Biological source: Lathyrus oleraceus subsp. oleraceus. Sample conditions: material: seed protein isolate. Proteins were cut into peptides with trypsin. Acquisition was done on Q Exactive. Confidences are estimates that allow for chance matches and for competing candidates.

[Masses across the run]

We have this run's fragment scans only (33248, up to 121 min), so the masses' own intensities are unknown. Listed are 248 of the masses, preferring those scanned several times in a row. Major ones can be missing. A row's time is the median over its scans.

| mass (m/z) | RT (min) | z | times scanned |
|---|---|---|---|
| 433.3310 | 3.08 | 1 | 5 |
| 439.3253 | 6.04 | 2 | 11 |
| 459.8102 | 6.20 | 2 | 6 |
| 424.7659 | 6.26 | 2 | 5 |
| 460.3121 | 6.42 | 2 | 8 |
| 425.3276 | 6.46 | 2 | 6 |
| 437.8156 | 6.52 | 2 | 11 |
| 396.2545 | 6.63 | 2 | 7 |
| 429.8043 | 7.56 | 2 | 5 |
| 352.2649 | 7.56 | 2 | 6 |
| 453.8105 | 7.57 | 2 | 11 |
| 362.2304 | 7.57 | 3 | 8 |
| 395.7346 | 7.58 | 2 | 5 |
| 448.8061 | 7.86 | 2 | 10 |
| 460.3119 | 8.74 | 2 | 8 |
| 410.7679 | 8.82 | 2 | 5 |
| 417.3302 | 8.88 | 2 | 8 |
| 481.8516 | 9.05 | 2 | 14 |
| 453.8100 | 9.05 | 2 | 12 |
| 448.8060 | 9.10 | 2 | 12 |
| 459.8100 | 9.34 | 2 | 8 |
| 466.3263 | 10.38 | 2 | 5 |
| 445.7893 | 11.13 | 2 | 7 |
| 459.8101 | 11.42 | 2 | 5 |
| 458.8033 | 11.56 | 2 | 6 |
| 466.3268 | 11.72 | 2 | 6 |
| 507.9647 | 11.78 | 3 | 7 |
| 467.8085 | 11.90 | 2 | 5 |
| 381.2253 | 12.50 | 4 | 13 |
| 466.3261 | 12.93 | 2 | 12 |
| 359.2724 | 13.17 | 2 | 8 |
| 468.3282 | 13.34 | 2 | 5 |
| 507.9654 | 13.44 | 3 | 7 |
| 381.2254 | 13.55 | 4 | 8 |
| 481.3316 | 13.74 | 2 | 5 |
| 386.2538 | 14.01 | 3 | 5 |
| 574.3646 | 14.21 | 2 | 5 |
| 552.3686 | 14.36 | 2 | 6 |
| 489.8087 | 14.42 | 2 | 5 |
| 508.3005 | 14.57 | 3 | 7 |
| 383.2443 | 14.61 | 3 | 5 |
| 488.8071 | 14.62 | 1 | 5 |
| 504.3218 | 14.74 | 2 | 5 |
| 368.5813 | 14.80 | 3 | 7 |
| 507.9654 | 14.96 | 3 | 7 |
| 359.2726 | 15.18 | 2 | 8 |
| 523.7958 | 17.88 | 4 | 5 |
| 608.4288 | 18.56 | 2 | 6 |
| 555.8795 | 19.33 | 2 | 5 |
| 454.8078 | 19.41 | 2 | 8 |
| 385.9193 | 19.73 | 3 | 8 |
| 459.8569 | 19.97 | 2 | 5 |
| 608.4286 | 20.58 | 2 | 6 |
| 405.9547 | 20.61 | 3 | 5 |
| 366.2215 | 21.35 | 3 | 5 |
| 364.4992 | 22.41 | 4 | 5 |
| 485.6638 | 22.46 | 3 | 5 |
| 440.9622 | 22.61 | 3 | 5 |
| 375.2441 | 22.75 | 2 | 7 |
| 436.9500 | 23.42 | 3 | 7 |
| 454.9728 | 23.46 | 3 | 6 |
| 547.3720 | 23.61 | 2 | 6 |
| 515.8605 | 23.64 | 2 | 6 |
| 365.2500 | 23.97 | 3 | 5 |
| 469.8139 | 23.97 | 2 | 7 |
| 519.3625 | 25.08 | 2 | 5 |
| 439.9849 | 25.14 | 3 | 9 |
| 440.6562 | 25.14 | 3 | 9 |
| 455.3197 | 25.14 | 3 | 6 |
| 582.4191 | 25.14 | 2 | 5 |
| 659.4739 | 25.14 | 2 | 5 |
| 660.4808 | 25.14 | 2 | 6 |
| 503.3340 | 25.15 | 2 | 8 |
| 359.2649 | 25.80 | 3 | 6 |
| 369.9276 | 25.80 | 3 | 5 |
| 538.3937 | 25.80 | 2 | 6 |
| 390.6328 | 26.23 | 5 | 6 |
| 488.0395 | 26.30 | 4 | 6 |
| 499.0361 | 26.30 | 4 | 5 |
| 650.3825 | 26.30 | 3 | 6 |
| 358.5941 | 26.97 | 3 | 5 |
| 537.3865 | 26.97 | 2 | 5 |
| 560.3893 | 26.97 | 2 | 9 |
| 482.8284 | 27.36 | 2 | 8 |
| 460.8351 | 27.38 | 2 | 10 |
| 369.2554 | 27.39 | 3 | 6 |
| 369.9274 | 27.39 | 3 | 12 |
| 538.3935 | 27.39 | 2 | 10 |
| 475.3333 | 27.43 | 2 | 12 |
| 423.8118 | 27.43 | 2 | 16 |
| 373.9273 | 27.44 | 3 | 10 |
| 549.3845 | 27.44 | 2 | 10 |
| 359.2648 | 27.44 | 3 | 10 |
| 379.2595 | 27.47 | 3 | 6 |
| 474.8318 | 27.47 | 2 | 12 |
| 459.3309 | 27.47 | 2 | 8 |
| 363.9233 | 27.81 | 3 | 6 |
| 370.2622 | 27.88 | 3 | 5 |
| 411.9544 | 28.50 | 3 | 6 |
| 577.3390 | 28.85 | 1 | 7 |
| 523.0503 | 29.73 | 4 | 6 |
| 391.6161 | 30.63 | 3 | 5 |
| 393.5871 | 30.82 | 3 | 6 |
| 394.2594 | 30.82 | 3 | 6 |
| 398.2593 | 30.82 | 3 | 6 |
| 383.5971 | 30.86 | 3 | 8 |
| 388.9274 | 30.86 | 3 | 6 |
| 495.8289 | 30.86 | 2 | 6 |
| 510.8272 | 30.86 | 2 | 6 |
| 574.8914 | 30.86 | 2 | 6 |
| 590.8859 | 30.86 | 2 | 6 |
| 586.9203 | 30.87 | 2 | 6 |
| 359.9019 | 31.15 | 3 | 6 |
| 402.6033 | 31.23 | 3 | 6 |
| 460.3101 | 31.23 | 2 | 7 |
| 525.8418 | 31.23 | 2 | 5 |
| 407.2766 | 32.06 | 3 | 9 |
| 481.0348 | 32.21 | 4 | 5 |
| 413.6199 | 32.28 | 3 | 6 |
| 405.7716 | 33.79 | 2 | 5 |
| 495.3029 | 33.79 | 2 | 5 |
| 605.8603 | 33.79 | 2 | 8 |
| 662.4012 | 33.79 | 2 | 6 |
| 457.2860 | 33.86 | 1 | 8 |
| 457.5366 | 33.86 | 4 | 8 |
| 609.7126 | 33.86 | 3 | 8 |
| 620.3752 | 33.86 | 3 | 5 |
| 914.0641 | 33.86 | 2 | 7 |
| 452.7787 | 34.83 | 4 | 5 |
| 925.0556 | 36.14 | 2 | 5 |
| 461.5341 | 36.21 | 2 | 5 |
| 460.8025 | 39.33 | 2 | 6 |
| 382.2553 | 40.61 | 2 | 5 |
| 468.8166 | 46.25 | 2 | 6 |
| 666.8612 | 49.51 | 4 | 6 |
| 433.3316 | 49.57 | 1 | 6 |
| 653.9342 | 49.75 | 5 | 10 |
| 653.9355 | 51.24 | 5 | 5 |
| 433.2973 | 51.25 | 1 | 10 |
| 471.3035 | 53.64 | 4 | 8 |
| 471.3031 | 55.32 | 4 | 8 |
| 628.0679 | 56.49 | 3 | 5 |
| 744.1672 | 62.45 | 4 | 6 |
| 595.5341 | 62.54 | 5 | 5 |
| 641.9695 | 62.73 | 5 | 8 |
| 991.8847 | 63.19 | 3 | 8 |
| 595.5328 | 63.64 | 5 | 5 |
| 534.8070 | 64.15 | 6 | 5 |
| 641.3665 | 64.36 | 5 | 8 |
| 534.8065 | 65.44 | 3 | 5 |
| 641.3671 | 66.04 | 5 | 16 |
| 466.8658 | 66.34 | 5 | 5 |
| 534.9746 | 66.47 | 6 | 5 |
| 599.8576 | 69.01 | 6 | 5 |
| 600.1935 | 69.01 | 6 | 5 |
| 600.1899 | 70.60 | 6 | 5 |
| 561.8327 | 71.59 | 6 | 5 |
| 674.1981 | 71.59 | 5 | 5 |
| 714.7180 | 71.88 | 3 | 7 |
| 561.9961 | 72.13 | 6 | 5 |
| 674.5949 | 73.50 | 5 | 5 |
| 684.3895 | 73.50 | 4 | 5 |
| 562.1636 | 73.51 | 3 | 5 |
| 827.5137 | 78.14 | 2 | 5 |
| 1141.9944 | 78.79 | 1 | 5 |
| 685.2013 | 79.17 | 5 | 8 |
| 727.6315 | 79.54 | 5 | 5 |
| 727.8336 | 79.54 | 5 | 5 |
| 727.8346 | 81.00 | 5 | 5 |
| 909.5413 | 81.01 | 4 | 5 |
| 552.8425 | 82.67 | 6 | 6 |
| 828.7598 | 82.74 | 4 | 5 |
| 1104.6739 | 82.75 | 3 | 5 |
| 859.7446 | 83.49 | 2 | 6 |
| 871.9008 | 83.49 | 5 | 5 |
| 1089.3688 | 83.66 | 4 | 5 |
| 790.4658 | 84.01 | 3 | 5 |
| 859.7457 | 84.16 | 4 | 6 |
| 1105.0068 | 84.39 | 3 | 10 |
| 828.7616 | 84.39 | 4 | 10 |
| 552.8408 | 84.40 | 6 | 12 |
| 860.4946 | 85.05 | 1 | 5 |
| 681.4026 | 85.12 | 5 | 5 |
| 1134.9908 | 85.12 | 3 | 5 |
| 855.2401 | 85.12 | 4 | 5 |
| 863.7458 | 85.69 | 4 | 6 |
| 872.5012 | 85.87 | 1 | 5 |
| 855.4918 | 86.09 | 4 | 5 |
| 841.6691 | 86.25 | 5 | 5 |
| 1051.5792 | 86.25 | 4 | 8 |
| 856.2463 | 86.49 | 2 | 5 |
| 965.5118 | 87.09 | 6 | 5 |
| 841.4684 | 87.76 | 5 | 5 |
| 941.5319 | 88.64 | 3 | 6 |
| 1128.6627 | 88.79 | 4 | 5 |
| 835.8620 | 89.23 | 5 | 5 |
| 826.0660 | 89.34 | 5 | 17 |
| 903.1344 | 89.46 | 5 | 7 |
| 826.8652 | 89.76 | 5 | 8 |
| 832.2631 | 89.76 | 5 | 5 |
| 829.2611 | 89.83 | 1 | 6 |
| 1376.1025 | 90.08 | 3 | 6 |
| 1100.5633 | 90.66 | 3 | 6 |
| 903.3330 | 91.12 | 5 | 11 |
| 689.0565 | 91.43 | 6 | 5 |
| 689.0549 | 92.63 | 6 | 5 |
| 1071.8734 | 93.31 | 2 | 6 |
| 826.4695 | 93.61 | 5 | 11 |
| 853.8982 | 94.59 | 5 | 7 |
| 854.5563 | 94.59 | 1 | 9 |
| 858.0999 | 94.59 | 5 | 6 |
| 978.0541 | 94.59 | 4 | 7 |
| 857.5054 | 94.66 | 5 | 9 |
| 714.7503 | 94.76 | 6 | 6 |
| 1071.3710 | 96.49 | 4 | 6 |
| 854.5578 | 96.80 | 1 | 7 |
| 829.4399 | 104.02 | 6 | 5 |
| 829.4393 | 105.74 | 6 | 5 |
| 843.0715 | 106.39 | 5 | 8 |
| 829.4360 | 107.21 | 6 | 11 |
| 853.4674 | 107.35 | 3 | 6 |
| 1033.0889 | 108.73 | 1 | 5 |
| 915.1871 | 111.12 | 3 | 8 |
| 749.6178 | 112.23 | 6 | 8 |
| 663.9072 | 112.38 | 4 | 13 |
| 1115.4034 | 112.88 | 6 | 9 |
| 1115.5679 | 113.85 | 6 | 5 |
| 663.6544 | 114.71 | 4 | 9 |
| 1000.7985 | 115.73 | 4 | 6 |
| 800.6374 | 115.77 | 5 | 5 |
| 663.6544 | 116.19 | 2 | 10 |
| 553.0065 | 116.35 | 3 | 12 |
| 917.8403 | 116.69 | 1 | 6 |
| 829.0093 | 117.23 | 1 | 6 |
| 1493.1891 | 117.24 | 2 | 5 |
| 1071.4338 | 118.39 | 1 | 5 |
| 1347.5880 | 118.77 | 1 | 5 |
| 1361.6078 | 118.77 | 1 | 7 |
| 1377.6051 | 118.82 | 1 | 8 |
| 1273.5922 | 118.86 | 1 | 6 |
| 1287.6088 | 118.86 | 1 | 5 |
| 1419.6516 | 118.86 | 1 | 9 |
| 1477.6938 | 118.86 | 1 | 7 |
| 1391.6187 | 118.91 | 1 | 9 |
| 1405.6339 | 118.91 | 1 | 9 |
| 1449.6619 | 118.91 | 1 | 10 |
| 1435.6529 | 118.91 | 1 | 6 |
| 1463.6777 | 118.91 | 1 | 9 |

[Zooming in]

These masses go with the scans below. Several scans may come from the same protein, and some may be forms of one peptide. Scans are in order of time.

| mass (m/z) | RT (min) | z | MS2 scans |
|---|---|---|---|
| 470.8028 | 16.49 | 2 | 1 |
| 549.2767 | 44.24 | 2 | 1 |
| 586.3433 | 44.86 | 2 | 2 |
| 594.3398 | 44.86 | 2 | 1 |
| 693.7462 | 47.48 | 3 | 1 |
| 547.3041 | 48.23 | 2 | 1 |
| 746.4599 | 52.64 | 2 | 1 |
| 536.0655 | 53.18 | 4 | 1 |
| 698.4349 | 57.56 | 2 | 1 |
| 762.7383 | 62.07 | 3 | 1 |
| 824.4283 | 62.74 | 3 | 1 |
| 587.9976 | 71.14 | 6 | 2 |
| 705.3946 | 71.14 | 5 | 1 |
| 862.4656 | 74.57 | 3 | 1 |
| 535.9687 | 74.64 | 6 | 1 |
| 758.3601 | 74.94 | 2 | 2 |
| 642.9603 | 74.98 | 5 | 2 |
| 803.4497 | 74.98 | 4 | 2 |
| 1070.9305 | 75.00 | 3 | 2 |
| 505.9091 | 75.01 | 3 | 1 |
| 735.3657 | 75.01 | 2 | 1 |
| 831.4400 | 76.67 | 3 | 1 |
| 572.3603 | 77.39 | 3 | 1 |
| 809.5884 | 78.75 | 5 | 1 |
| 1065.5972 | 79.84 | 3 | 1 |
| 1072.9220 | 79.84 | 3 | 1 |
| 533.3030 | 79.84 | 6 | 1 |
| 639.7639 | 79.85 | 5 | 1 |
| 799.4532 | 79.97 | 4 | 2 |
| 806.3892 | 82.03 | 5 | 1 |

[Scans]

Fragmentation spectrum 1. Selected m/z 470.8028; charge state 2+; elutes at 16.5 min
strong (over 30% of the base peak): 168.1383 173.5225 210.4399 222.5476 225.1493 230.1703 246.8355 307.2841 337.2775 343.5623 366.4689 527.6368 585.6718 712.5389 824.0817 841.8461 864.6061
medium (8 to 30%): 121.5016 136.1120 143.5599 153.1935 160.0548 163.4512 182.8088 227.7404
Likeliest peptide: no peptide assigned

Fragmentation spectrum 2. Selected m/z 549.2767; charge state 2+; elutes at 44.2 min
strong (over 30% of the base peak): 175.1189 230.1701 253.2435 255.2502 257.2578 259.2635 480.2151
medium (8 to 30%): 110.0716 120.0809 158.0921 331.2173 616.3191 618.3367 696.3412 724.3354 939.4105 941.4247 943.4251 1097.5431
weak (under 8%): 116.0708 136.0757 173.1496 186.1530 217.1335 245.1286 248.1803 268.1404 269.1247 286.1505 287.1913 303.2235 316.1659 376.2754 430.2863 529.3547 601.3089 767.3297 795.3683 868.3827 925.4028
Likeliest peptide: [+229.1629]-TC[+45.9877]PFAQR
Posterior probability: 0.85
Protein: glutathione transferase (GST, Q76KW1)
Matched peaks: y1 (175.1189) | y5 (618.3367) | y6 (767.3297) | b1 (331.2173) | b2 (480.2151) | b4 (724.3354) | b5 (795.3683) | y1-NH3 (158.0921) | y2-NH3 (286.1505) | y5-NH3 (601.3089) | a1 (303.2235) | a4 (696.3412) | prec (1097.5431) | PFA internal (316.1659) | imm(F) (120.0809) | tag ion (230.1701)

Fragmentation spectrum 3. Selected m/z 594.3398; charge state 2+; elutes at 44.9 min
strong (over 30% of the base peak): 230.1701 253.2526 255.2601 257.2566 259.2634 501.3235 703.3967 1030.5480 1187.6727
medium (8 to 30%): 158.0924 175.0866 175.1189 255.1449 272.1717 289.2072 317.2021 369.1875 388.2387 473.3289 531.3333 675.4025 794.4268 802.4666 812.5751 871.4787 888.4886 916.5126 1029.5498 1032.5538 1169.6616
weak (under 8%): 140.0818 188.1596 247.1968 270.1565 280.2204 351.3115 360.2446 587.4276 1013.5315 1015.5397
Likeliest peptide: [+229.1629]-SALW[+15.9949]VNPR
Posterior probability: 0.90
Protein: Oil body-associated protein 2A (KIW84_015179, A0A9D5BQ22)
Matched peaks: y1 (175.1189) | y2 (272.1717) | y7 (871.4787) | b1 (317.2021) | b2 (388.2387) | b3 (501.3235) | b4 (703.3967) | b5 (802.4666) | b6 (916.5126) | y1-NH3 (158.0924) | y2-NH3 (255.1449) | y3-NH3 (369.1875) | a1 (289.2072) | a2 (360.2446) | a3 (473.3289) | a4 (675.4025) | prec (1187.6727) | tag ion (230.1701)

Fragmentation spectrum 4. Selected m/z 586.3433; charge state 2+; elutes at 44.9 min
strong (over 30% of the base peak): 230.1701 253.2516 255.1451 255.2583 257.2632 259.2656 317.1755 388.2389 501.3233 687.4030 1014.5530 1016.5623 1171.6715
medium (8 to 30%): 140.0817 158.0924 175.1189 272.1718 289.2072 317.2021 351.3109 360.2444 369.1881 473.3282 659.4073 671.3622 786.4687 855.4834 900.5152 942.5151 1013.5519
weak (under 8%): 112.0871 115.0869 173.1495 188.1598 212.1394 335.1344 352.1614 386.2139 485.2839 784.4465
Compared with scan 3, this peptide measures about 15.99 Da lighter. Shared peaks include that scan's b1, b2, b3, y1 and y2. Moved by the same mass: that scan's b4 to 687.4030, b5 to 786.4687, b6 to 900.5152, y7 to 855.4834.
Likeliest peptide: [+229.1629]-SALWVNPR
Posterior probability: 0.99
Protein: Oil body-associated protein 2A (KIW84_015179, A0A9D5BQ22)
Matched peaks: y1 (175.1189) | y2 (272.1718) | y3 (386.2139) | y4 (485.2839) | y5 (671.3622) | y6 (784.4465) | y7 (855.4834) | b1 (317.2021) | b2 (388.2389) | b3 (501.3233) | b4 (687.4030) | b5 (786.4687) | b6 (900.5152) | y1-NH3 (158.0924) | y2-NH3 (255.1451) | y3-NH3 (369.1881) | a1 (289.2072) | a2 (360.2444) | a3 (473.3282) | a4 (659.4073) | prec (1171.6715) | imm(R-NH3) (112.0871) | tag ion (230.1701)

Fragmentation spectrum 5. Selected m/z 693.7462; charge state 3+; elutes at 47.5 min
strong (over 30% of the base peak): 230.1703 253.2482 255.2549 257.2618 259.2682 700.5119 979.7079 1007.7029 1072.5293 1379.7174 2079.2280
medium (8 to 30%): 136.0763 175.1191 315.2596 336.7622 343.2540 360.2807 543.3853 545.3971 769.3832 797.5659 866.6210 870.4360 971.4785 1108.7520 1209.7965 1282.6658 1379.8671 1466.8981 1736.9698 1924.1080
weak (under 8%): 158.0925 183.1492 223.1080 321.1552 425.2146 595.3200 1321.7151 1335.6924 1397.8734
Likeliest peptide: [+229.1629]-LK[+229.1629]PPITTTSSAVSYR
Posterior probability: 0.99
Protein: Dihydroorotase, mitochondrial (KIW84_073797, A0A9D4VPV0)
Matched peaks: y1 (175.1191) | y3 (425.2146) | y5 (595.3200) | y7 (769.3832) | y8 (870.4360) | y9 (971.4785) | y10 (1072.5293) | y12 (1282.6658) | y13 (1379.7174) | y14 (1736.9698) | b1 (343.2540) | b2 (700.5119) | b3 (797.5659) | b5 (1007.7029) | b6 (1108.7520) | b7 (1209.7965) | b9 (1397.8734) | y1-NH3 (158.0925) | y2-NH3 (321.1552) | b9-H2O (1379.8671) | b10-H2O (1466.8981) | a1 (315.2596) | a5 (979.7079) | prec (2079.2280) | imm(Y) (136.0763) | tag ion (230.1703)

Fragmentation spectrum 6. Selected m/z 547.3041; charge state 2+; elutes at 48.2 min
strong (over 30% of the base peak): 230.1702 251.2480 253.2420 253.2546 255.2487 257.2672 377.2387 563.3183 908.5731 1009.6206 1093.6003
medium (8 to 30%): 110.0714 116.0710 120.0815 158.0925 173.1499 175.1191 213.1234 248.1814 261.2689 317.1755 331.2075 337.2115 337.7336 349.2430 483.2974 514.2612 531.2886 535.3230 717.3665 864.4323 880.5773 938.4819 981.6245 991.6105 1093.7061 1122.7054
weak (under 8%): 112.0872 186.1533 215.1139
Likeliest peptide: [+229.1629]-FWPTTGR
Posterior probability: 0.90
Protein: Glycine dehydrogenase (decarboxylating), mitochondrial (GDCSP, P26969)
Matched peaks: y1 (175.1191) | y5 (531.2886) | y6 (717.3665) | b1 (377.2387) | b2 (563.3183) | y1-NH3 (158.0925) | y2-NH3 (215.1139) | y5-NH3 (514.2612) | a1 (349.2430) | a2 (535.3230) | prec (1093.6003) | imm(R-NH3) (112.0872) | imm(F) (120.0815) | tag ion (230.1702)

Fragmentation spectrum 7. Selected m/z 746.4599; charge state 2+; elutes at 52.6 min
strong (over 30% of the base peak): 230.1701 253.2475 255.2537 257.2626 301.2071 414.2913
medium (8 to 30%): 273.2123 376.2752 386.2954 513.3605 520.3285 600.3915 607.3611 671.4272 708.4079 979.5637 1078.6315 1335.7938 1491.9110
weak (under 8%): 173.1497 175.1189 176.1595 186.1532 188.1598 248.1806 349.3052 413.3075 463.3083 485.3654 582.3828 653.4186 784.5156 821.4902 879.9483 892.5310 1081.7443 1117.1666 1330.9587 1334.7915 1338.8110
Likeliest peptide: [+229.1629]-AIVSAITSGSK[+229.1629]
Posterior probability: 0.99
Protein: Dihydroorotase, mitochondrial (KIW84_073797, A0A9D4VPV0)
Matched peaks: y1 (376.2752) | y2 (463.3083) | y3 (520.3285) | y4 (607.3611) | y5 (708.4079) | y6 (821.4902) | y7 (892.5310) | y8 (979.5637) | y9 (1078.6315) | b1 (301.2071) | b2 (414.2913) | b3 (513.3605) | b4 (600.3915) | b5 (671.4272) | b6 (784.5156) | b4-H2O (582.3828) | b5-H2O (653.4186) | a1 (273.2123) | a2 (386.2954) | a3 (485.3654) | prec (1491.9110) | tag ion (230.1701)

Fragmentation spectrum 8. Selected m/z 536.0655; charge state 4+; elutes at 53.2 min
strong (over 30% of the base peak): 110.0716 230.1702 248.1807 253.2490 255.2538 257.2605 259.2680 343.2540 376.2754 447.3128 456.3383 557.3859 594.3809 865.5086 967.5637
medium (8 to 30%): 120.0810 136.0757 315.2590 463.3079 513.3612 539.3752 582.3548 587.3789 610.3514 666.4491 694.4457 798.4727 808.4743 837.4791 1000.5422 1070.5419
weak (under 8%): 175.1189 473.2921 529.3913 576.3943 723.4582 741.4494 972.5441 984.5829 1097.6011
Likeliest peptide: [+229.1629]-VGSHLNYPLHAFISK[+229.1629]
Posterior probability: 0.99
Protein: Alpha-mannosidase (KIW84_012012, A0A9D5BGF9)
Matched peaks: y1 (376.2754) | y2 (463.3079) | y3 (576.3943) | y4 (723.4582) | b3 (473.2921) | b4 (610.3514) | b6 (837.4791) | b7 (1000.5422) | b8 (1097.6011) | a4 (582.3548) | a7 (972.5441) | imm(H) (110.0716) | imm(F) (120.0810) | imm(Y) (136.0757) | tag ion (230.1702)
Further peaks fit a co-eluting peptide: [+229.1629]-LLTHNGFFAK[+229.1629] (3+), giving y2 (447.3128) | b2 (456.3383) | b3 (557.3859) | y3 (594.3809) | b4 (694.4457) | y4 (741.4494) | y5 (798.4727) | b6 (865.5086)

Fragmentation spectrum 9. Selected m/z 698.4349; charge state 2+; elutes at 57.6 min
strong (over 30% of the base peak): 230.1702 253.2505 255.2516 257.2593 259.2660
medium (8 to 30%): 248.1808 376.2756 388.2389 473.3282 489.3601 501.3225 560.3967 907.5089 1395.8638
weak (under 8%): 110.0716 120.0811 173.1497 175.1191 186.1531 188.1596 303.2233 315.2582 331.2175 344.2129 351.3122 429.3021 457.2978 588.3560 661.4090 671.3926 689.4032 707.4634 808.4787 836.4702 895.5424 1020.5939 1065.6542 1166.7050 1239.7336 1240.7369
Likeliest peptide: [+229.1629]-TGLSTFALK[+229.1629]
Posterior probability: 0.99
Protein: RanBD1 domain-containing protein (KIW84_077119, A0A9D4W018)
Matched peaks: y1 (376.2756) | y2 (489.3601) | y3 (560.3967) | y4 (707.4634) | y6 (895.5424) | y8 (1065.6542) | b1 (331.2175) | b2 (388.2389) | b3 (501.3225) | b4 (588.3560) | b5 (689.4032) | b6 (836.4702) | b7 (907.5089) | b8 (1020.5939) | b5-H2O (671.3926) | a1 (303.2233) | a3 (473.3282) | a5 (661.4090) | a6 (808.4787) | prec (1395.8638) | imm(F) (120.0811) | tag ion (230.1702)

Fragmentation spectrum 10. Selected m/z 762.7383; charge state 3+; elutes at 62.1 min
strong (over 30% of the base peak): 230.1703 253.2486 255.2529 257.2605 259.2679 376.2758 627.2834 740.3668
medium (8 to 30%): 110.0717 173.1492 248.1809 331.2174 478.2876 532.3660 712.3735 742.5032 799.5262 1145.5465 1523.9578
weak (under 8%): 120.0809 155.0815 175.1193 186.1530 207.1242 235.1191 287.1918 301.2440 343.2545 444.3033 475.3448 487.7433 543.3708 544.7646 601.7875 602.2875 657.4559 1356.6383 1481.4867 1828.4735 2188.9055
Likeliest peptide: [+229.1629]-TFC[+45.9877]IPHGGGGPGMGPIGVK[+229.1629]
Posterior probability: 0.90
Protein: Glycine dehydrogenase (decarboxylating), mitochondrial (GDCSP, P26969)
Matched peaks: y1 (376.2758) | y2 (475.3448) | y3 (532.3660) | y5 (742.5032) | y6 (799.5262) | b1 (331.2174) | b2 (478.2876) | b3 (627.2834) | b4 (740.3668) | b6 2+ (487.7433) | b8 2+ (544.7646) | b9 (1145.5465) | b10 2+ (601.7875) | b12 (1356.6383) | a4 (712.3735) | imm(H) (110.0717) | imm(F) (120.0809) | tag ion (230.1703)

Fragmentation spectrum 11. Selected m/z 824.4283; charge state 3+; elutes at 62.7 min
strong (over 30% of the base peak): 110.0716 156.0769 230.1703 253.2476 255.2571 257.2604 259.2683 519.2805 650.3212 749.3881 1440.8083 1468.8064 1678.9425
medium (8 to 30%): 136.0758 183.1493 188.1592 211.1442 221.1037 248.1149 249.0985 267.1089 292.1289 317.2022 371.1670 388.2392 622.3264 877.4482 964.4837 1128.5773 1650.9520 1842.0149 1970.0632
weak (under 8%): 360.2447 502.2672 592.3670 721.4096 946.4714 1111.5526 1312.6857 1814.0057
Likeliest peptide: [+229.1629]-SAMMVQSFK[+229.1629]PIYQMSQH
Posterior probability: 0.99
Protein: Oil body-associated protein 2A (KIW84_015179, A0A9D5BQ22)
Matched peaks: y1 (156.0769) | y3 (371.1670) | b1 (317.2022) | b2 (388.2392) | b3 (519.2805) | b4 (650.3212) | b5 (749.3881) | b6 (877.4482) | b7 (964.4837) | b8 (1111.5526) | b9 (1468.8064) | b11 (1678.9425) | b12 (1842.0149) | b13 (1970.0632) | y2-NH3 (267.1089) | b7-H2O (946.4714) | a2 (360.2447) | a4 (622.3264) | a9 (1440.8083) | a11 (1650.9520) | a12 (1814.0057) | PI-CO internal (183.1493) | PI internal (211.1442) | YQ internal (292.1289) | PIYQ internal (502.2672) | SFK[+229.1629] internal (592.3670) | imm(H) (110.0716) | imm(Y) (136.0758) | tag ion (230.1703)

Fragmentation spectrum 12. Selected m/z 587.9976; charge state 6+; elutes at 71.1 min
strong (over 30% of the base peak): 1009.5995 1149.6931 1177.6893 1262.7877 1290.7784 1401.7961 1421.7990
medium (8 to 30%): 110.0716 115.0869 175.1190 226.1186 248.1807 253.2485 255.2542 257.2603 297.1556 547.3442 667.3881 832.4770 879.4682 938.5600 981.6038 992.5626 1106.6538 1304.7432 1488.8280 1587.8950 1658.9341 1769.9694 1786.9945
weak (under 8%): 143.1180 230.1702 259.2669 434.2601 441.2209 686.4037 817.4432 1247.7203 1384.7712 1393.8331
Likeliest peptide: [+229.1629]-GDRLPLGAPALMMSPQAVSPGLVRPDLLHER
Posterior probability: 0.99
Protein: Oil body-associated protein 2A (KIW84_015179, A0A9D5BQ22)
Matched peaks: y1 (175.1190) | y3 (441.2209) | y5 (667.3881) | y7 (879.4682) | y10 (1247.7203) | y11 (1304.7432) | y12 (1401.7961) | y13 (1488.8280) | y14 (1587.8950) | y15 (1658.9341) | y16 (1786.9945) | b7 (938.5600) | b8 (1009.5995) | b9 (1106.6538) | b10 (1177.6893) | b11 (1290.7784) | y12-NH3 (1384.7712) | y16-NH3 (1769.9694) | a8 (981.6038) | a10 (1149.6931) | PQ internal (226.1186) | PQA internal (297.1556) | imm(H) (110.0716) | tag ion (230.1702)

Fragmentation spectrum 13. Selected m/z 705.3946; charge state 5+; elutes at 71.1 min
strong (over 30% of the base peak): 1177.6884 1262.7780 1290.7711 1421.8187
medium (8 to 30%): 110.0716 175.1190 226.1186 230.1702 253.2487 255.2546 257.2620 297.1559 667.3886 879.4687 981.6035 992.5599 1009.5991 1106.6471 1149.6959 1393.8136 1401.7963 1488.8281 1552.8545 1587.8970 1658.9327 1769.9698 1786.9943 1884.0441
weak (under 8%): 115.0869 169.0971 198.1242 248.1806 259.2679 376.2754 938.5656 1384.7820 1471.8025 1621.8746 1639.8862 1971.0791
Same neutral mass as scan 12, in a different charge state and at about the same time. Recurring here: scan 12's y1, y5, y7, y12, y13, y14, y15 and y16.
Likeliest peptide: [+229.1629]-GDRLPLGAPALMMSPQAVSPGLVRPDLLHER
Posterior probability: 0.99
Protein: Oil body-associated protein 2A (KIW84_015179, A0A9D5BQ22)
Matched peaks: y1 (175.1190) | y5 (667.3886) | y7 (879.4687) | y12 (1401.7963) | y13 (1488.8281) | y14 (1587.8970) | y15 (1658.9327) | y16 (1786.9943) | y17 (1884.0441) | y18 (1971.0791) | b7 (938.5656) | b8 (1009.5991) | b9 (1106.6471) | b10 (1177.6884) | b11 (1290.7711) | b12 (1421.8187) | b13 (1552.8545) | b14 (1639.8862) | y12-NH3 (1384.7820) | y13-NH3 (1471.8025) | y16-NH3 (1769.9698) | b14-H2O (1621.8746) | a8 (981.6035) | a10 (1149.6959) | a11 (1262.7780) | a12 (1393.8136) | AP internal (169.0971) | PQ-CO internal (198.1242) | PQ internal (226.1186) | PQA internal (297.1559) | imm(H) (110.0716) | tag ion (230.1702)

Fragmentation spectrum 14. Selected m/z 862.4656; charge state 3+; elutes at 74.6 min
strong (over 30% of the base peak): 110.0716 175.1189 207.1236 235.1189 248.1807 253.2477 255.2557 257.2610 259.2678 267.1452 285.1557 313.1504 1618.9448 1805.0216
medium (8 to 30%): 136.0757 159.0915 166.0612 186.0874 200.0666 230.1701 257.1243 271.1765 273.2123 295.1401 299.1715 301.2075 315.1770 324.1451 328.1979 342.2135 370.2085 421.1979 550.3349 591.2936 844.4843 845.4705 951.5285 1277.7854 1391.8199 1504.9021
Likeliest peptide: not identified

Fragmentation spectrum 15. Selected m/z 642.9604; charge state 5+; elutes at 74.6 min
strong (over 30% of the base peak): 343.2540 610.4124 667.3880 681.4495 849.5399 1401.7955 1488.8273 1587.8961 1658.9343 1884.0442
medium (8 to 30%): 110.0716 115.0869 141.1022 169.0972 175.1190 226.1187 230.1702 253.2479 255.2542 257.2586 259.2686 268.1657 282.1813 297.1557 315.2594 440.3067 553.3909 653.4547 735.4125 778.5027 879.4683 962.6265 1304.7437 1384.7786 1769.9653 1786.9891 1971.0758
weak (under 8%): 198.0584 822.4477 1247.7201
Compared with scan 13, the neutral mass is about 312.17 Da lighter. The peaks in common include scan 13's y7, y12, y13, y14, y15, y16, y17 and y18.
Likeliest peptide: [+229.1629]-LPLGAPALMM[+15.9949]SPQAVSPGLVRPDLLHER
Posterior probability: 0.50
Lower-ranked matches: [+229.1629]-LPLGAPALM[+15.9949]MSPQAVSPGLVRPDLLHER (0.45)
Same sequence; the site is what is uncertain.
Protein: Oil body-associated protein 2A (KIW84_015179, A0A9D5BQ22)
Matched peaks for the first candidate: y1 (175.1190) | y5 (667.3880) | y7 (879.4683) | y10 (1247.7201) | y11 (1304.7437) | y12 (1401.7955) | y13 (1488.8273) | y14 (1587.8961) | y15 (1658.9343) | y16 (1786.9891) | y17 (1884.0442) | y18 (1971.0758) | b1 (343.2540) | b2 (440.3067) | b3 (553.3909) | b4 (610.4124) | b5 (681.4495) | b6 (778.5027) | b7 (849.5399) | b8 (962.6265) | y12-NH3 (1384.7786) | y16-NH3 (1769.9653) | a1 (315.2594) | a5 (653.4547) | AP-CO internal (141.1022) | AP internal (169.0972) | PQ internal (226.1187) | PLG internal (268.1657) | PAL internal (282.1813) | PQA internal (297.1557) | imm(H) (110.0716) | tag ion (230.1702)

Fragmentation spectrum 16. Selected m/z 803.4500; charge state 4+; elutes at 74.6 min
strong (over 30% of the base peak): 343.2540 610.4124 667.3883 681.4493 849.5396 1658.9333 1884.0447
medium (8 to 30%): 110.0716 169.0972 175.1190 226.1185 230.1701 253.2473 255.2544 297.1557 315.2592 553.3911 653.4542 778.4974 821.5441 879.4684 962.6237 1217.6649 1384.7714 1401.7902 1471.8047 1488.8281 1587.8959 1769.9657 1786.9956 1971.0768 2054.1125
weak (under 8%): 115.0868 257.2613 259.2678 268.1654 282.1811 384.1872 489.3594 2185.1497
Relative to scan 13, the neutral mass is about 312.17 Da lighter. Shared peaks include that scan's y7, y12, y13, y14, y15, y16, y17 and y18.
Likeliest peptide: [+229.1629]-LPLGAPALMM[+15.9949]SPQAVSPGLVRPDLLHER
Posterior probability: 0.50
Lower-ranked matches: [+229.1629]-LPLGAPALM[+15.9949]MSPQAVSPGLVRPDLLHER (0.45)
Same sequence; the site is what is uncertain.
Protein: Oil body-associated protein 2A (KIW84_015179, A0A9D5BQ22)
Matched peaks for the first candidate: y1 (175.1190) | y5 (667.3883) | y7 (879.4684) | y12 (1401.7902) | y13 (1488.8281) | y14 (1587.8959) | y15 (1658.9333) | y16 (1786.9956) | y17 (1884.0447) | y18 (1971.0768) | b1 (343.2540) | b3 (553.3911) | b4 (610.4124) | b5 (681.4493) | b6 (778.4974) | b7 (849.5396) | b8 (962.6237) | y12-NH3 (1384.7714) | y13-NH3 (1471.8047) | y16-NH3 (1769.9657) | y19-CH4SO (2054.1125) | y20-CH4SO (2185.1497) | a1 (315.2592) | a5 (653.4542) | a7 (821.5441) | AP internal (169.0972) | PQ internal (226.1185) | PLG internal (268.1654) | PAL internal (282.1811) | PQA internal (297.1557) | SPQA internal (384.1872) | imm(H) (110.0716) | tag ion (230.1701)

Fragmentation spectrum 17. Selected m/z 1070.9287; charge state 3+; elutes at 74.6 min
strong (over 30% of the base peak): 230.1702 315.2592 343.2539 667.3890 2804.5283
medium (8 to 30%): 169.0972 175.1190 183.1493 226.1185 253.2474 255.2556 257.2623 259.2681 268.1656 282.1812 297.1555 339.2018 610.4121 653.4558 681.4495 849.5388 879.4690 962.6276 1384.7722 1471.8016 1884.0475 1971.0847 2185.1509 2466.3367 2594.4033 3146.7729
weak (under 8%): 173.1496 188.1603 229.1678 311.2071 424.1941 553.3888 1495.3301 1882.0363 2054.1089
Likeliest peptide: [+229.1629]-LPLGAPALM[+15.9949]MSPQAVSPGLVRPDLLHER
Posterior probability: 0.50
Lower-ranked matches: [+229.1629]-LPLGAPALMM[+15.9949]SPQAVSPGLVRPDLLHER (0.40)
Same sequence; the site is what is uncertain.
Protein: Oil body-associated protein 2A (KIW84_015179, A0A9D5BQ22)
Matched peaks for the first candidate: y1 (175.1190) | y5 (667.3890) | y7 (879.4690) | y17 (1884.0475) | y18 (1971.0847) | b1 (343.2539) | b3 (553.3888) | b4 (610.4121) | b5 (681.4495) | b7 (849.5388) | b8 (962.6276) | y3-NH3 (424.1941) | y12-NH3 (1384.7722) | y13-NH3 (1471.8016) | y20-CH4SO (2185.1509) | y23-CH4SO (2466.3367) | y25-CH4SO (2594.4033) | y27-CH4SO (2804.5283) | a1 (315.2592) | a5 (653.4558) | AP internal (169.0972) | PQ internal (226.1185) | PLG internal (268.1656) | PAL internal (282.1812) | PQA internal (297.1555) | PLGA internal (339.2018) | tag ion (230.1702)

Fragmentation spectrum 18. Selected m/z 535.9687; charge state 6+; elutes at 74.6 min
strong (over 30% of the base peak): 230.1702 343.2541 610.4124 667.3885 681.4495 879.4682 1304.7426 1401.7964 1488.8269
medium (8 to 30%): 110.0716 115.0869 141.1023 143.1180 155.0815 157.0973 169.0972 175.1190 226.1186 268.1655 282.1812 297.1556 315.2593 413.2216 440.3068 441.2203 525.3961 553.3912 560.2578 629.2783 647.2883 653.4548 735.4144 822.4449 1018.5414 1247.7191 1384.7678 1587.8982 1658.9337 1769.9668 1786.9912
Against scan 13, the neutral mass is about 312.17 Da lighter. Recurring here: that scan's y1, y5, y7, y12, y13, y14, y15 and y16.
Likeliest peptide: [+229.1629]-LPLGAPALM[+15.9949]MSPQAVSPGLVRPDLLHER
Posterior probability: 0.50
Lower-ranked matches: [+229.1629]-LPLGAPALMM[+15.9949]SPQAVSPGLVRPDLLHER (0.45)
Same sequence; the site is what is uncertain.
Protein: Oil body-associated protein 2A (KIW84_015179, A0A9D5BQ22)
Matched peaks for the first candidate: y1 (175.1190) | y3 (441.2203) | y5 (667.3885) | y7 (879.4682) | y10 (1247.7191) | y11 (1304.7426) | y12 (1401.7964) | y13 (1488.8269) | y14 (1587.8982) | y15 (1658.9337) | y16 (1786.9912) | b1 (343.2541) | b2 (440.3068) | b3 (553.3912) | b4 (610.4124) | b5 (681.4495) | y8-NH3 (1018.5414) | y12-NH3 (1384.7678) | y16-NH3 (1769.9668) | a1 (315.2593) | a3 (525.3961) | a5 (653.4548) | AP-CO internal (141.1023) | PG internal (155.0815) | AP internal (169.0972) | PQ internal (226.1186) | PLG internal (268.1655) | PAL internal (282.1812) | PQA internal (297.1556) | PALM[+15.9949]M internal (560.2578) | PALM[+15.9949]MS internal (647.2883) | imm(H) (110.0716) | tag ion (230.1702)

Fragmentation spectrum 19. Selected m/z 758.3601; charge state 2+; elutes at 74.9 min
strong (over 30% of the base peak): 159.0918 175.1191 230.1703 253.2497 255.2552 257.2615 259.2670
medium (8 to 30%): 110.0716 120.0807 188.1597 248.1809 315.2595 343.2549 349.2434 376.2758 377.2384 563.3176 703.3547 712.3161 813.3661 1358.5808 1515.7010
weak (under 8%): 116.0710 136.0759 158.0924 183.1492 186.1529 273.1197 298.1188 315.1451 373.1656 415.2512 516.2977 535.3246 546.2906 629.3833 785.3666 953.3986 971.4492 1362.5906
Likeliest peptide: [+229.1629]-FWC[+45.9877]TWQVDR
Posterior probability: 0.90
Protein: Oil body-associated protein 2A (KIW84_015179, A0A9D5BQ22)
Matched peaks: y1 (175.1191) | y5 (703.3547) | y7 (953.3986) | b1 (377.2384) | b2 (563.3176) | b3 (712.3161) | b4 (813.3661) | y1-NH3 (158.0924) | y2-NH3 (273.1197) | a1 (349.2434) | a2 (535.3246) | a4 (785.3666) | prec (1515.7010) | imm(F) (120.0807) | imm(W) (159.0918) | tag ion (230.1703)

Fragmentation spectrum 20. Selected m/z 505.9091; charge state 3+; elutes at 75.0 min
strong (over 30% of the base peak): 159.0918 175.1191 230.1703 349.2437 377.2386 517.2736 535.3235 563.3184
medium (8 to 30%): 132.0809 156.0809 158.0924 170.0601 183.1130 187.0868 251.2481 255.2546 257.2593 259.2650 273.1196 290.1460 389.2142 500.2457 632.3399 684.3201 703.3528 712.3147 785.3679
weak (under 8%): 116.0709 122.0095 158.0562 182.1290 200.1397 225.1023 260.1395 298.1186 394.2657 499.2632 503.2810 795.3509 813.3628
Same neutral mass as scan 19, in a different charge state and at about the same time. Recurring here: scan 19's b1, b2, b3, b4, y1 and y5.
Likeliest peptide: [+229.1629]-FWC[+45.9877]TWQVDR
Posterior probability: 0.90
Protein: Oil body-associated protein 2A (KIW84_015179, A0A9D5BQ22)
Matched peaks: y1 (175.1191) | y2 (290.1460) | y3 (389.2142) | y4 (517.2736) | y5 (703.3528) | b1 (377.2386) | b2 (563.3184) | b3 (712.3147) | b4 (813.3628) | y1-NH3 (158.0924) | y2-NH3 (273.1196) | y4-H2O (499.2632) | y4-NH3 (500.2457) | b4-H2O (795.3509) | a1 (349.2437) | a2 (535.3235) | a3 (684.3201) | a4 (785.3679) | imm(W) (159.0918) | tag ion (230.1703)

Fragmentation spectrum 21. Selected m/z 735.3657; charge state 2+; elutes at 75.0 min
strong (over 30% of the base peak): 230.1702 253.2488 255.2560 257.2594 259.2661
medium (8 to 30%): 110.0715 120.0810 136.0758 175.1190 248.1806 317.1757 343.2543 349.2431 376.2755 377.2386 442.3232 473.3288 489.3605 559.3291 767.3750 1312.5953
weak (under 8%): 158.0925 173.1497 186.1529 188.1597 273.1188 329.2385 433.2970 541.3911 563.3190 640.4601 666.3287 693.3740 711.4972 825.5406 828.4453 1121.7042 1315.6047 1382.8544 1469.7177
Compared with scan 20, this peptide measures about 45.99 Da lighter. Shared peaks include that scan's b1, b2 and y1. Moved by the same mass: that scan's b3 to 666.3287, b4 to 767.3750.
Likeliest peptide: [+229.1629]-FWCTWQVDR
Posterior probability: 0.80
Protein: Oil body-associated protein 2A (KIW84_015179, A0A9D5BQ22), if the peptide is right
Matched peaks: y1 (175.1190) | b1 (377.2386) | b2 (563.3190) | b3 (666.3287) | b4 (767.3750) | y1-NH3 (158.0925) | y2-NH3 (273.1188) | a1 (349.2431) | prec (1469.7177) | imm(F) (120.0810) | tag ion (230.1702)

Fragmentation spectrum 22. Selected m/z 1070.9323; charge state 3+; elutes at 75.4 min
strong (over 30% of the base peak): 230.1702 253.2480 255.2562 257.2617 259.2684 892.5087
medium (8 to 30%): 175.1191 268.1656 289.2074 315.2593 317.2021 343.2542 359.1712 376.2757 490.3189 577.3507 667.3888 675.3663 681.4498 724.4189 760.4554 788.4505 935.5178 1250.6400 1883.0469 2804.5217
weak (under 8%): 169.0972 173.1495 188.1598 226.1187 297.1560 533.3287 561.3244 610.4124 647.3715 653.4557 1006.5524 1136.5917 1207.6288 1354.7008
Likeliest peptide: [+229.1629]-LPLGAPALM[+15.9949]MSPQAVSPGLVRPDLLHER
Posterior probability: 0.30
Lower-ranked matches: [+229.1629]-LPLGAPALMM[+15.9949]SPQAVSPGLVRPDLLHER (0.30)
Same sequence; the site is what is uncertain.
Protein: Oil body-associated protein 2A (KIW84_015179, A0A9D5BQ22), if the peptide is right
Matched peaks for the first candidate: y1 (175.1191) | y5 (667.3888) | b1 (343.2542) | b4 (610.4124) | b5 (681.4498) | y27-CH4SO (2804.5217) | a1 (315.2593) | a5 (653.4557) | tag ion (230.1702)
Further peaks fit a co-eluting peptide: [+229.1629]-SPFNIFSNNPAFSNK[+229.1629] (2+), giving y1 (376.2757) | y2 (490.3189) | b3 (561.3244) | y3 (577.3507) | b4 (675.3663) | y4 (724.4189) | b5 (788.4505) | y6 (892.5087) | b6 (935.5178) | y7 (1006.5524) | b8 (1136.5917) | y9 (1207.6288) | b9 (1250.6400) | y10 (1354.7008)

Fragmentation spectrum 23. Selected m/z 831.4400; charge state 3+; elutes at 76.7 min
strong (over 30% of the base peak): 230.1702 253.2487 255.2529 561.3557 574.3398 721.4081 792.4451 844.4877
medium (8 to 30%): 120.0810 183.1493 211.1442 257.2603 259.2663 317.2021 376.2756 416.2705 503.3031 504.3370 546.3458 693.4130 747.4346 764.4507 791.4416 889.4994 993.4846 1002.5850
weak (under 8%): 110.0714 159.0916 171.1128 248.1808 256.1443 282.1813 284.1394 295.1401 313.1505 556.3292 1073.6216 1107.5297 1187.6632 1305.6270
Likeliest peptide: [+229.1629]-SVSAFAPIANPTNC[+45.9877]PWGQK[+229.1629]
Posterior probability: 0.90
Protein: S-formylglutathione hydrolase (KIW84_062752, A0A9D4W5V3)
Matched peaks: y1 (376.2756) | y2 (504.3370) | y3 (561.3557) | y4 (747.4346) | y5 (844.4877) | y6 (993.4846) | y7 (1107.5297) | y9 (1305.6270) | b1 (317.2021) | b2 (416.2705) | b3 (503.3031) | b4 (574.3398) | b5 (721.4081) | b6 (792.4451) | b7 (889.4994) | b8 (1002.5850) | b9 (1073.6216) | b10 (1187.6632) | b4-H2O (556.3292) | a4 (546.3458) | a5 (693.4130) | a6 (764.4507) | PI-CO internal (183.1493) | PI internal (211.1442) | PW-CO internal (256.1443) | API internal (282.1813) | PW internal (284.1394) | NPT-H2O internal (295.1401) | NPT internal (313.1505) | imm(F) (120.0810) | imm(W) (159.0916) | tag ion (230.1702)

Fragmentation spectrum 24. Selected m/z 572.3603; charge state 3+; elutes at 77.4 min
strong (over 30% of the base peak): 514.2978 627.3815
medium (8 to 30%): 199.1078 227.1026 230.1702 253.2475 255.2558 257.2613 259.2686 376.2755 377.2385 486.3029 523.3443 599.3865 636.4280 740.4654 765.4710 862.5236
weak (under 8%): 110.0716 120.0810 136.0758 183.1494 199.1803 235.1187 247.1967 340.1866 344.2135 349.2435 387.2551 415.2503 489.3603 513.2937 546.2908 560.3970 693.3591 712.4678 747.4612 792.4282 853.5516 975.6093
Likeliest peptide: [+229.1629]-FHIILPELFK[+229.1629]
Posterior probability: 0.99
Protein: glutathione transferase (GST, Q76KW1)
Matched peaks: y1 (376.2755) | y2 (523.3443) | y3 (636.4280) | y4 (765.4710) | y5 (862.5236) | y6 (975.6093) | b1 (377.2385) | b2 (514.2978) | b3 (627.3815) | b4 (740.4654) | b5 (853.5516) | y4-H2O (747.4612) | a1 (349.2435) | a2 (486.3029) | a3 (599.3865) | a4 (712.4678) | PE-CO internal (199.1078) | PE internal (227.1026) | LPE internal (340.1866) | imm(H) (110.0716) | imm(F) (120.0810) | tag ion (230.1702)

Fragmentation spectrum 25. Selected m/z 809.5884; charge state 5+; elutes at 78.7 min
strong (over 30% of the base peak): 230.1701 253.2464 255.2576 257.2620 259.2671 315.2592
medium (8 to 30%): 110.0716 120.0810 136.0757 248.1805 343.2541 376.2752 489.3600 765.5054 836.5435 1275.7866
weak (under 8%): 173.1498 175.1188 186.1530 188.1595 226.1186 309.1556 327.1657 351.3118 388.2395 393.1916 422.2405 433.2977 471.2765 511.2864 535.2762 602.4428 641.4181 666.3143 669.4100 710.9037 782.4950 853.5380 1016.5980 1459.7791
Likeliest peptide: [+229.1629]-SAM[+15.9949]MVQSFK[+229.1629]PIYQMSQHVC[+45.9877]TFALYSHDMSR
Posterior probability: 0.55
Protein: Oil body-associated protein 2A (KIW84_015179, A0A9D5BQ22), if the peptide is right
Matched peaks: y1 (175.1188) | y3 (393.1916) | b2 (388.2395) | b3 (535.2762) | b4 (666.3143) | b3-CH4SO (471.2765) | imm(H) (110.0716) | imm(F) (120.0810) | imm(Y) (136.0757) | tag ion (230.1701)

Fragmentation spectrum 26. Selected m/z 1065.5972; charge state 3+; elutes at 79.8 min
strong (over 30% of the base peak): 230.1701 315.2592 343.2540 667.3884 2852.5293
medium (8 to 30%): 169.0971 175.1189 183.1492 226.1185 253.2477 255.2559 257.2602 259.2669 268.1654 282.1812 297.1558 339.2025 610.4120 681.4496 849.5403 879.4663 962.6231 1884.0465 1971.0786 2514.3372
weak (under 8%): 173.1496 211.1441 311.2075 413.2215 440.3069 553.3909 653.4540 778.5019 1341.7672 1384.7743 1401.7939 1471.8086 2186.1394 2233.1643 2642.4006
Compared with scan 13, this peptide measures about 328.17 Da lighter. The peaks in common include that scan's y1, y5, y7, y12, y17 and y18. Shifted by that mass: scan 13's b7 to 610.4120 (b4 here), b10 to 849.5403 (b7 here), b11 to 962.6231 (b8 here).
Likeliest peptide: [+229.1629]-LPLGAPALMMSPQAVSPGLVRPDLLHER
Posterior probability: 0.99
Protein: Oil body-associated protein 2A (KIW84_015179, A0A9D5BQ22)
Matched peaks: y1 (175.1189) | y5 (667.3884) | y7 (879.4663) | y12 (1401.7939) | y17 (1884.0465) | y18 (1971.0786) | y20 (2233.1643) | y23 (2514.3372) | y25 (2642.4006) | y27 (2852.5293) | b1 (343.2540) | b2 (440.3069) | b3 (553.3909) | b4 (610.4120) | b5 (681.4496) | b6 (778.5019) | b7 (849.5403) | b8 (962.6231) | y12-NH3 (1384.7743) | y13-NH3 (1471.8086) | a1 (315.2592) | a5 (653.4540) | AP internal (169.0971) | PL-CO internal (183.1492) | PL internal (211.1441) | PQ internal (226.1185) | PLG internal (268.1654) | PAL internal (282.1812) | PQA internal (297.1558) | PLGA internal (339.2025) | PALM internal (413.2215) | tag ion (230.1701)

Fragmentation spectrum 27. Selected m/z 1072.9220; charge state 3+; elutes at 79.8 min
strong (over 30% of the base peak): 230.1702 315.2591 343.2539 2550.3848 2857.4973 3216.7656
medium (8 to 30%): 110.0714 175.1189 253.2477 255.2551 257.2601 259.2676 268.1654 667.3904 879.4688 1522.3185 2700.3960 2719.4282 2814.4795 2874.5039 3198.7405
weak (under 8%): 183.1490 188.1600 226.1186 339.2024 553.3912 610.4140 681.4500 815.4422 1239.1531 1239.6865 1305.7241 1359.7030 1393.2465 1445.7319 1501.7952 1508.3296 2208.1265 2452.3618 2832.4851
Likeliest peptide: [+229.1629]-LPLGAPALMMSPQAVSPGLVRPDLLHER and a sodium ion in place of a proton (+21.982 Da), position not fixed by the fragments
Posterior probability: 0.40
Protein: Oil body-associated protein 2A (KIW84_015179, A0A9D5BQ22), if the peptide is right
Matched peaks: y1 (175.1189) | y5 (667.3904) | y27 (2874.5039) | b1 (343.2539) | b3 (553.3912) | b4 (610.4140) | b5 (681.4500) | b23 (2550.3848) | y27-NH3 (2857.4973) | a1 (315.2591) | prec (3216.7656) | GAP internal (226.1186) | PLG internal (268.1654) | PLGA internal (339.2024) | imm(H) (110.0714) | tag ion (230.1702)

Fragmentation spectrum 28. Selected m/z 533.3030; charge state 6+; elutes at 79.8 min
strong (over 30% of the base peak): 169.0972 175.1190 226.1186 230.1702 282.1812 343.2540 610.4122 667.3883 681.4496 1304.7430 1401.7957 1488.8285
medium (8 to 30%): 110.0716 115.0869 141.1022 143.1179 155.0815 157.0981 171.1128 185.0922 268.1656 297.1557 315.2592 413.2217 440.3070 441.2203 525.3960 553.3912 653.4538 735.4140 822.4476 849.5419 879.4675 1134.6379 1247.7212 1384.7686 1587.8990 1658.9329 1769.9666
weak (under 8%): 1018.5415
The same neutral mass as scan 26, in a different charge state and at about the same time. Recurring here: that scan's b3, b4, b5, b7, y1, y5, y7 and y12.
Likeliest peptide: [+229.1629]-LPLGAPALMMSPQAVSPGLVRPDLLHER
Posterior probability: 0.99
Protein: Oil body-associated protein 2A (KIW84_015179, A0A9D5BQ22)
Matched peaks: y1 (175.1190) | y3 (441.2203) | y5 (667.3883) | y7 (879.4675) | y9 (1134.6379) | y10 (1247.7212) | y11 (1304.7430) | y12 (1401.7957) | y13 (1488.8285) | y14 (1587.8990) | y15 (1658.9329) | b1 (343.2540) | b2 (440.3070) | b3 (553.3912) | b4 (610.4122) | b5 (681.4496) | b7 (849.5419) | y8-NH3 (1018.5415) | y12-NH3 (1384.7686) | y16-NH3 (1769.9666) | a1 (315.2592) | a3 (525.3960) | a5 (653.4538) | AP-CO internal (141.1022) | LG-CO internal (143.1179) | PG internal (155.0815) | SP-CO internal (157.0981) | AP internal (169.0972) | LG internal (171.1128) | SP internal (185.0922) | PQ internal (226.1186) | PLG internal (268.1656) | PAL internal (282.1812) | PQA internal (297.1557) | PALM internal (413.2217) | imm(H) (110.0716) | tag ion (230.1702)

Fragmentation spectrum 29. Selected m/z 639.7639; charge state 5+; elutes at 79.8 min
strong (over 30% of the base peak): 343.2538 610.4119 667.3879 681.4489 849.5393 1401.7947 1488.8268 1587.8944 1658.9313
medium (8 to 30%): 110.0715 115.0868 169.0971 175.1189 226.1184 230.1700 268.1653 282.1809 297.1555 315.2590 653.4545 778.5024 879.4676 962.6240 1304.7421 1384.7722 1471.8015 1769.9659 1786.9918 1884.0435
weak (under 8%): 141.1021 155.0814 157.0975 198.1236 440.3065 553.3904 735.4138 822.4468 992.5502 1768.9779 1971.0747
Same neutral mass as scan 28, in a different charge state and at about the same time. Recurring here: that scan's y1, y5, y7, y11, y12, y13, y14 and y15.
Likeliest peptide: [+229.1629]-LPLGAPALMMSPQAVSPGLVRPDLLHER
Posterior probability: 0.99
Protein: Oil body-associated protein 2A (KIW84_015179, A0A9D5BQ22)
Matched peaks: y1 (175.1189) | y5 (667.3879) | y7 (879.4676) | y11 (1304.7421) | y12 (1401.7947) | y13 (1488.8268) | y14 (1587.8944) | y15 (1658.9313) | y16 (1786.9918) | y17 (1884.0435) | y18 (1971.0747) | b1 (343.2538) | b2 (440.3065) | b3 (553.3904) | b4 (610.4119) | b5 (681.4489) | b6 (778.5024) | b7 (849.5393) | b8 (962.6240) | y12-NH3 (1384.7722) | y13-NH3 (1471.8015) | y16-H2O (1768.9779) | y16-NH3 (1769.9659) | a1 (315.2590) | a5 (653.4545) | AP-CO internal (141.1021) | PG internal (155.0814) | AP internal (169.0971) | PQ-CO internal (198.1236) | PQ internal (226.1184) | PLG internal (268.1653) | PAL internal (282.1809) | PQA internal (297.1555) | imm(H) (110.0715) | tag ion (230.1700)

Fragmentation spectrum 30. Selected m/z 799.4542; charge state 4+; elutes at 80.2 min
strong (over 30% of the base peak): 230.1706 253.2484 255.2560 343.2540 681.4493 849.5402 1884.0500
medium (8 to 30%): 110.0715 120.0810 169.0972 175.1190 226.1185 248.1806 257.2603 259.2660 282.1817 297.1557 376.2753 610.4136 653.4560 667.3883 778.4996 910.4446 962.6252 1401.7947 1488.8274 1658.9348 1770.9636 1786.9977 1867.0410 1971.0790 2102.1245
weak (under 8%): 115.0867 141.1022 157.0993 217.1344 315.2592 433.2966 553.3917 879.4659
The same neutral mass as scan 29, in a different charge state and at about the same time. The peaks in common include that scan's y5, y7, y12, y13, y15, y16, y17 and y18.
Likeliest peptide: [+229.1629]-LPLGAPALMMSPQAVSPGLVRPDLLHER
Posterior probability: 0.99
Protein: Oil body-associated protein 2A (KIW84_015179, A0A9D5BQ22)
Matched peaks: y1 (175.1190) | y5 (667.3883) | y7 (879.4659) | y12 (1401.7947) | y13 (1488.8274) | y15 (1658.9348) | y16 (1786.9977) | y17 (1884.0500) | y18 (1971.0790) | y19 (2102.1245) | b1 (343.2540) | b3 (553.3917) | b4 (610.4136) | b5 (681.4493) | b6 (778.4996) | b7 (849.5402) | b8 (962.6252) | a1 (315.2592) | a5 (653.4560) | AP-CO internal (141.1022) | AP internal (169.0972) | PQ internal (226.1185) | PAL internal (282.1817) | PQA internal (297.1557) | imm(H) (110.0715) | tag ion (230.1706)

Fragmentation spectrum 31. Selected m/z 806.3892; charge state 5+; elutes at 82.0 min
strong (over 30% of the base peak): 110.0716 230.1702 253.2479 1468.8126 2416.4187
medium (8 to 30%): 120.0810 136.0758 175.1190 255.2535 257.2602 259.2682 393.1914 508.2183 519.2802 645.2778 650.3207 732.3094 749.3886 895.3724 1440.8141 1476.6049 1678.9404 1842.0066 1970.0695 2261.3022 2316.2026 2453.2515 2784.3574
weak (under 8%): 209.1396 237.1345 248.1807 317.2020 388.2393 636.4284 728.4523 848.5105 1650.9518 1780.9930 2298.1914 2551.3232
Against scan 11, this peptide measures about 1556.65 Da heavier. The peaks in common include scan 11's b2, b3, b4, b5, b9, b11, b12 and b13.
Likeliest peptide: [+229.1629]-SAMMVQSFK[+229.1629]PIYQMSQHVC[+45.9877]TFALYSHDMSR
Posterior probability: 0.90
Protein: Oil body-associated protein 2A (KIW84_015179, A0A9D5BQ22)
Matched peaks: y1 (175.1190) | y3 (393.1914) | y4 (508.2183) | y5 (645.2778) | y6 (732.3094) | y7 (895.3724) | y12 (1476.6049) | b1 (317.2020) | b2 (388.2393) | b3 (519.2802) | b4 (650.3207) | b5 (749.3886) | b9 (1468.8126) | b11 (1678.9404) | b12 (1842.0066) | b13 (1970.0695) | b16 (2316.2026) | b17 (2453.2515) | b16-H2O (2298.1914) | b20-H2O (2784.3574) | a9 (1440.8141) | a11 (1650.9518) | HV-CO internal (209.1396) | HV internal (237.1345) | imm(H) (110.0716) | imm(F) (120.0810) | imm(Y) (136.0758) | tag ion (230.1702)

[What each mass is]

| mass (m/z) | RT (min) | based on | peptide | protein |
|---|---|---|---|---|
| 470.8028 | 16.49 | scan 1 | unknown | - |
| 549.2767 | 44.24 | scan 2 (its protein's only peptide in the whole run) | [+229.1629]-TC[+45.9877]PFAQR | GST (rests on one peptide) |
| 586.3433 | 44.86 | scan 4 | [+229.1629]-SALWVNPR | Oil body-associated protein 2A (A0A9D5BQ22) |
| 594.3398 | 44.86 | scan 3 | [+229.1629]-SALW[+15.9949]VNPR | Oil body-associated protein 2A (A0A9D5BQ22) |
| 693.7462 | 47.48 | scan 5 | [+229.1629]-LK[+229.1629]PPITTTSSAVSYR | Dihydroorotase, mitochondrial (A0A9D4VPV0) |
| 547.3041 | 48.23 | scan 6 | [+229.1629]-FWPTTGR | GDCSP |
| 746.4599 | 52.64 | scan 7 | [+229.1629]-AIVSAITSGSK[+229.1629] | Dihydroorotase, mitochondrial (A0A9D4VPV0) |
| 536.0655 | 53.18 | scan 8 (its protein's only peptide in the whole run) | [+229.1629]-VGSHLNYPLHAFISK[+229.1629] | Alpha-mannosidase (A0A9D5BGF9) (rests on one peptide) |
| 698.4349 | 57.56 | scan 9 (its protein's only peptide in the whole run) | [+229.1629]-TGLSTFALK[+229.1629] | RanBD1 domain-containing protein (A0A9D4W018) (rests on one peptide) |
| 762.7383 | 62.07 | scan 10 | [+229.1629]-TFC[+45.9877]IPHGGGGPGMGPIGVK[+229.1629] | GDCSP |
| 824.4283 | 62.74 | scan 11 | [+229.1629]-SAMMVQSFK[+229.1629]PIYQMSQH | Oil body-associated protein 2A (A0A9D5BQ22) |
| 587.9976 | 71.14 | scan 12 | [+229.1629]-GDRLPLGAPALMMSPQAVSPGLVRPDLLHER | Oil body-associated protein 2A (A0A9D5BQ22) |
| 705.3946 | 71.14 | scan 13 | [+229.1629]-GDRLPLGAPALMMSPQAVSPGLVRPDLLHER | Oil body-associated protein 2A (A0A9D5BQ22) |
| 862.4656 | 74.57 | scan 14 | unknown | - |
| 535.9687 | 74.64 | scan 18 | [+229.1629]-LPLGAPALM[+15.9949]MSPQAVSPGLVRPDLLHER (site uncertain) | Oil body-associated protein 2A (A0A9D5BQ22) |
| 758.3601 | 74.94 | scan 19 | [+229.1629]-FWC[+45.9877]TWQVDR | Oil body-associated protein 2A (A0A9D5BQ22) |
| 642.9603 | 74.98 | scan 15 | [+229.1629]-LPLGAPALMM[+15.9949]SPQAVSPGLVRPDLLHER (site uncertain) | Oil body-associated protein 2A (A0A9D5BQ22) |
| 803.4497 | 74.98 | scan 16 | [+229.1629]-LPLGAPALMM[+15.9949]SPQAVSPGLVRPDLLHER (site uncertain) | Oil body-associated protein 2A (A0A9D5BQ22) |
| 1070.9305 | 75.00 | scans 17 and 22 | [+229.1629]-LPLGAPALM[+15.9949]MSPQAVSPGLVRPDLLHER (site uncertain) | Oil body-associated protein 2A (A0A9D5BQ22) |
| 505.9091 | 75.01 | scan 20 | [+229.1629]-FWC[+45.9877]TWQVDR | Oil body-associated protein 2A (A0A9D5BQ22) |
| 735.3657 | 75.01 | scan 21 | [+229.1629]-FWCTWQVDR (uncertain) | Oil body-associated protein 2A (A0A9D5BQ22), if the peptide is right |
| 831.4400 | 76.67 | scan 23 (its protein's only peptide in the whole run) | [+229.1629]-SVSAFAPIANPTNC[+45.9877]PWGQK[+229.1629] | S-formylglutathione hydrolase (A0A9D4W5V3) (rests on one peptide) |
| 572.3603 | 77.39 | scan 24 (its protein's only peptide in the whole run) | [+229.1629]-FHIILPELFK[+229.1629] | GST (rests on one peptide) |
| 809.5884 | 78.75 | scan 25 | [+229.1629]-SAM[+15.9949]MVQSFK[+229.1629]PIYQMSQHVC[+45.9877]TFALYSHDMSR (uncertain) | Oil body-associated protein 2A (A0A9D5BQ22), if the peptide is right |
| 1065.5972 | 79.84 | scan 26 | [+229.1629]-LPLGAPALMMSPQAVSPGLVRPDLLHER | Oil body-associated protein 2A (A0A9D5BQ22) |
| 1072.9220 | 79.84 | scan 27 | [+229.1629]-LPLGAPALMMSPQAVSPGLVRPDLLHER + a sodium ion in place of a proton (+21.982 Da) (site open) (only a guess) | Oil body-associated protein 2A (A0A9D5BQ22), if the peptide is right |
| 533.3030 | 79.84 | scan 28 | [+229.1629]-LPLGAPALMMSPQAVSPGLVRPDLLHER | Oil body-associated protein 2A (A0A9D5BQ22) |
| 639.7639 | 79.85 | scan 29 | [+229.1629]-LPLGAPALMMSPQAVSPGLVRPDLLHER | Oil body-associated protein 2A (A0A9D5BQ22) |
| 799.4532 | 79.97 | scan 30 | [+229.1629]-LPLGAPALMMSPQAVSPGLVRPDLLHER | Oil body-associated protein 2A (A0A9D5BQ22) |
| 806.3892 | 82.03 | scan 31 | [+229.1629]-SAMMVQSFK[+229.1629]PIYQMSQHVC[+45.9877]TFALYSHDMSR | Oil body-associated protein 2A (A0A9D5BQ22) |

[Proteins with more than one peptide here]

- Scans 2 and 24: 2 peptides of glutathione transferase (GST, Q76KW1). These scans cover residues 32-38 and 180-189 of its 234 residues.
- Scans 3, 4, 11, 12, 13, 15, 16, 17, 18, 19, 20, 26, 28, 29, 30 and 31: 6 peptides of Oil body-associated protein 2A (KIW84_015179, A0A9D5BQ22). These scans cover residues 34-63, 126-133 and 153-192 of its 246 residues. Scans 21, 22, 25 and 27 may belong here too.
- Scans 5 and 7: 2 peptides of Dihydroorotase, mitochondrial (KIW84_073797, A0A9D4VPV0). These scans cover residues 41-55 and 231-241 of its 346 residues.
- Scans 6 and 10: 2 peptides of Glycine dehydrogenase (decarboxylating), mitochondrial (GDCSP, P26969). These scans cover residues 793-811 and 1022-1028 of its 1057 residues.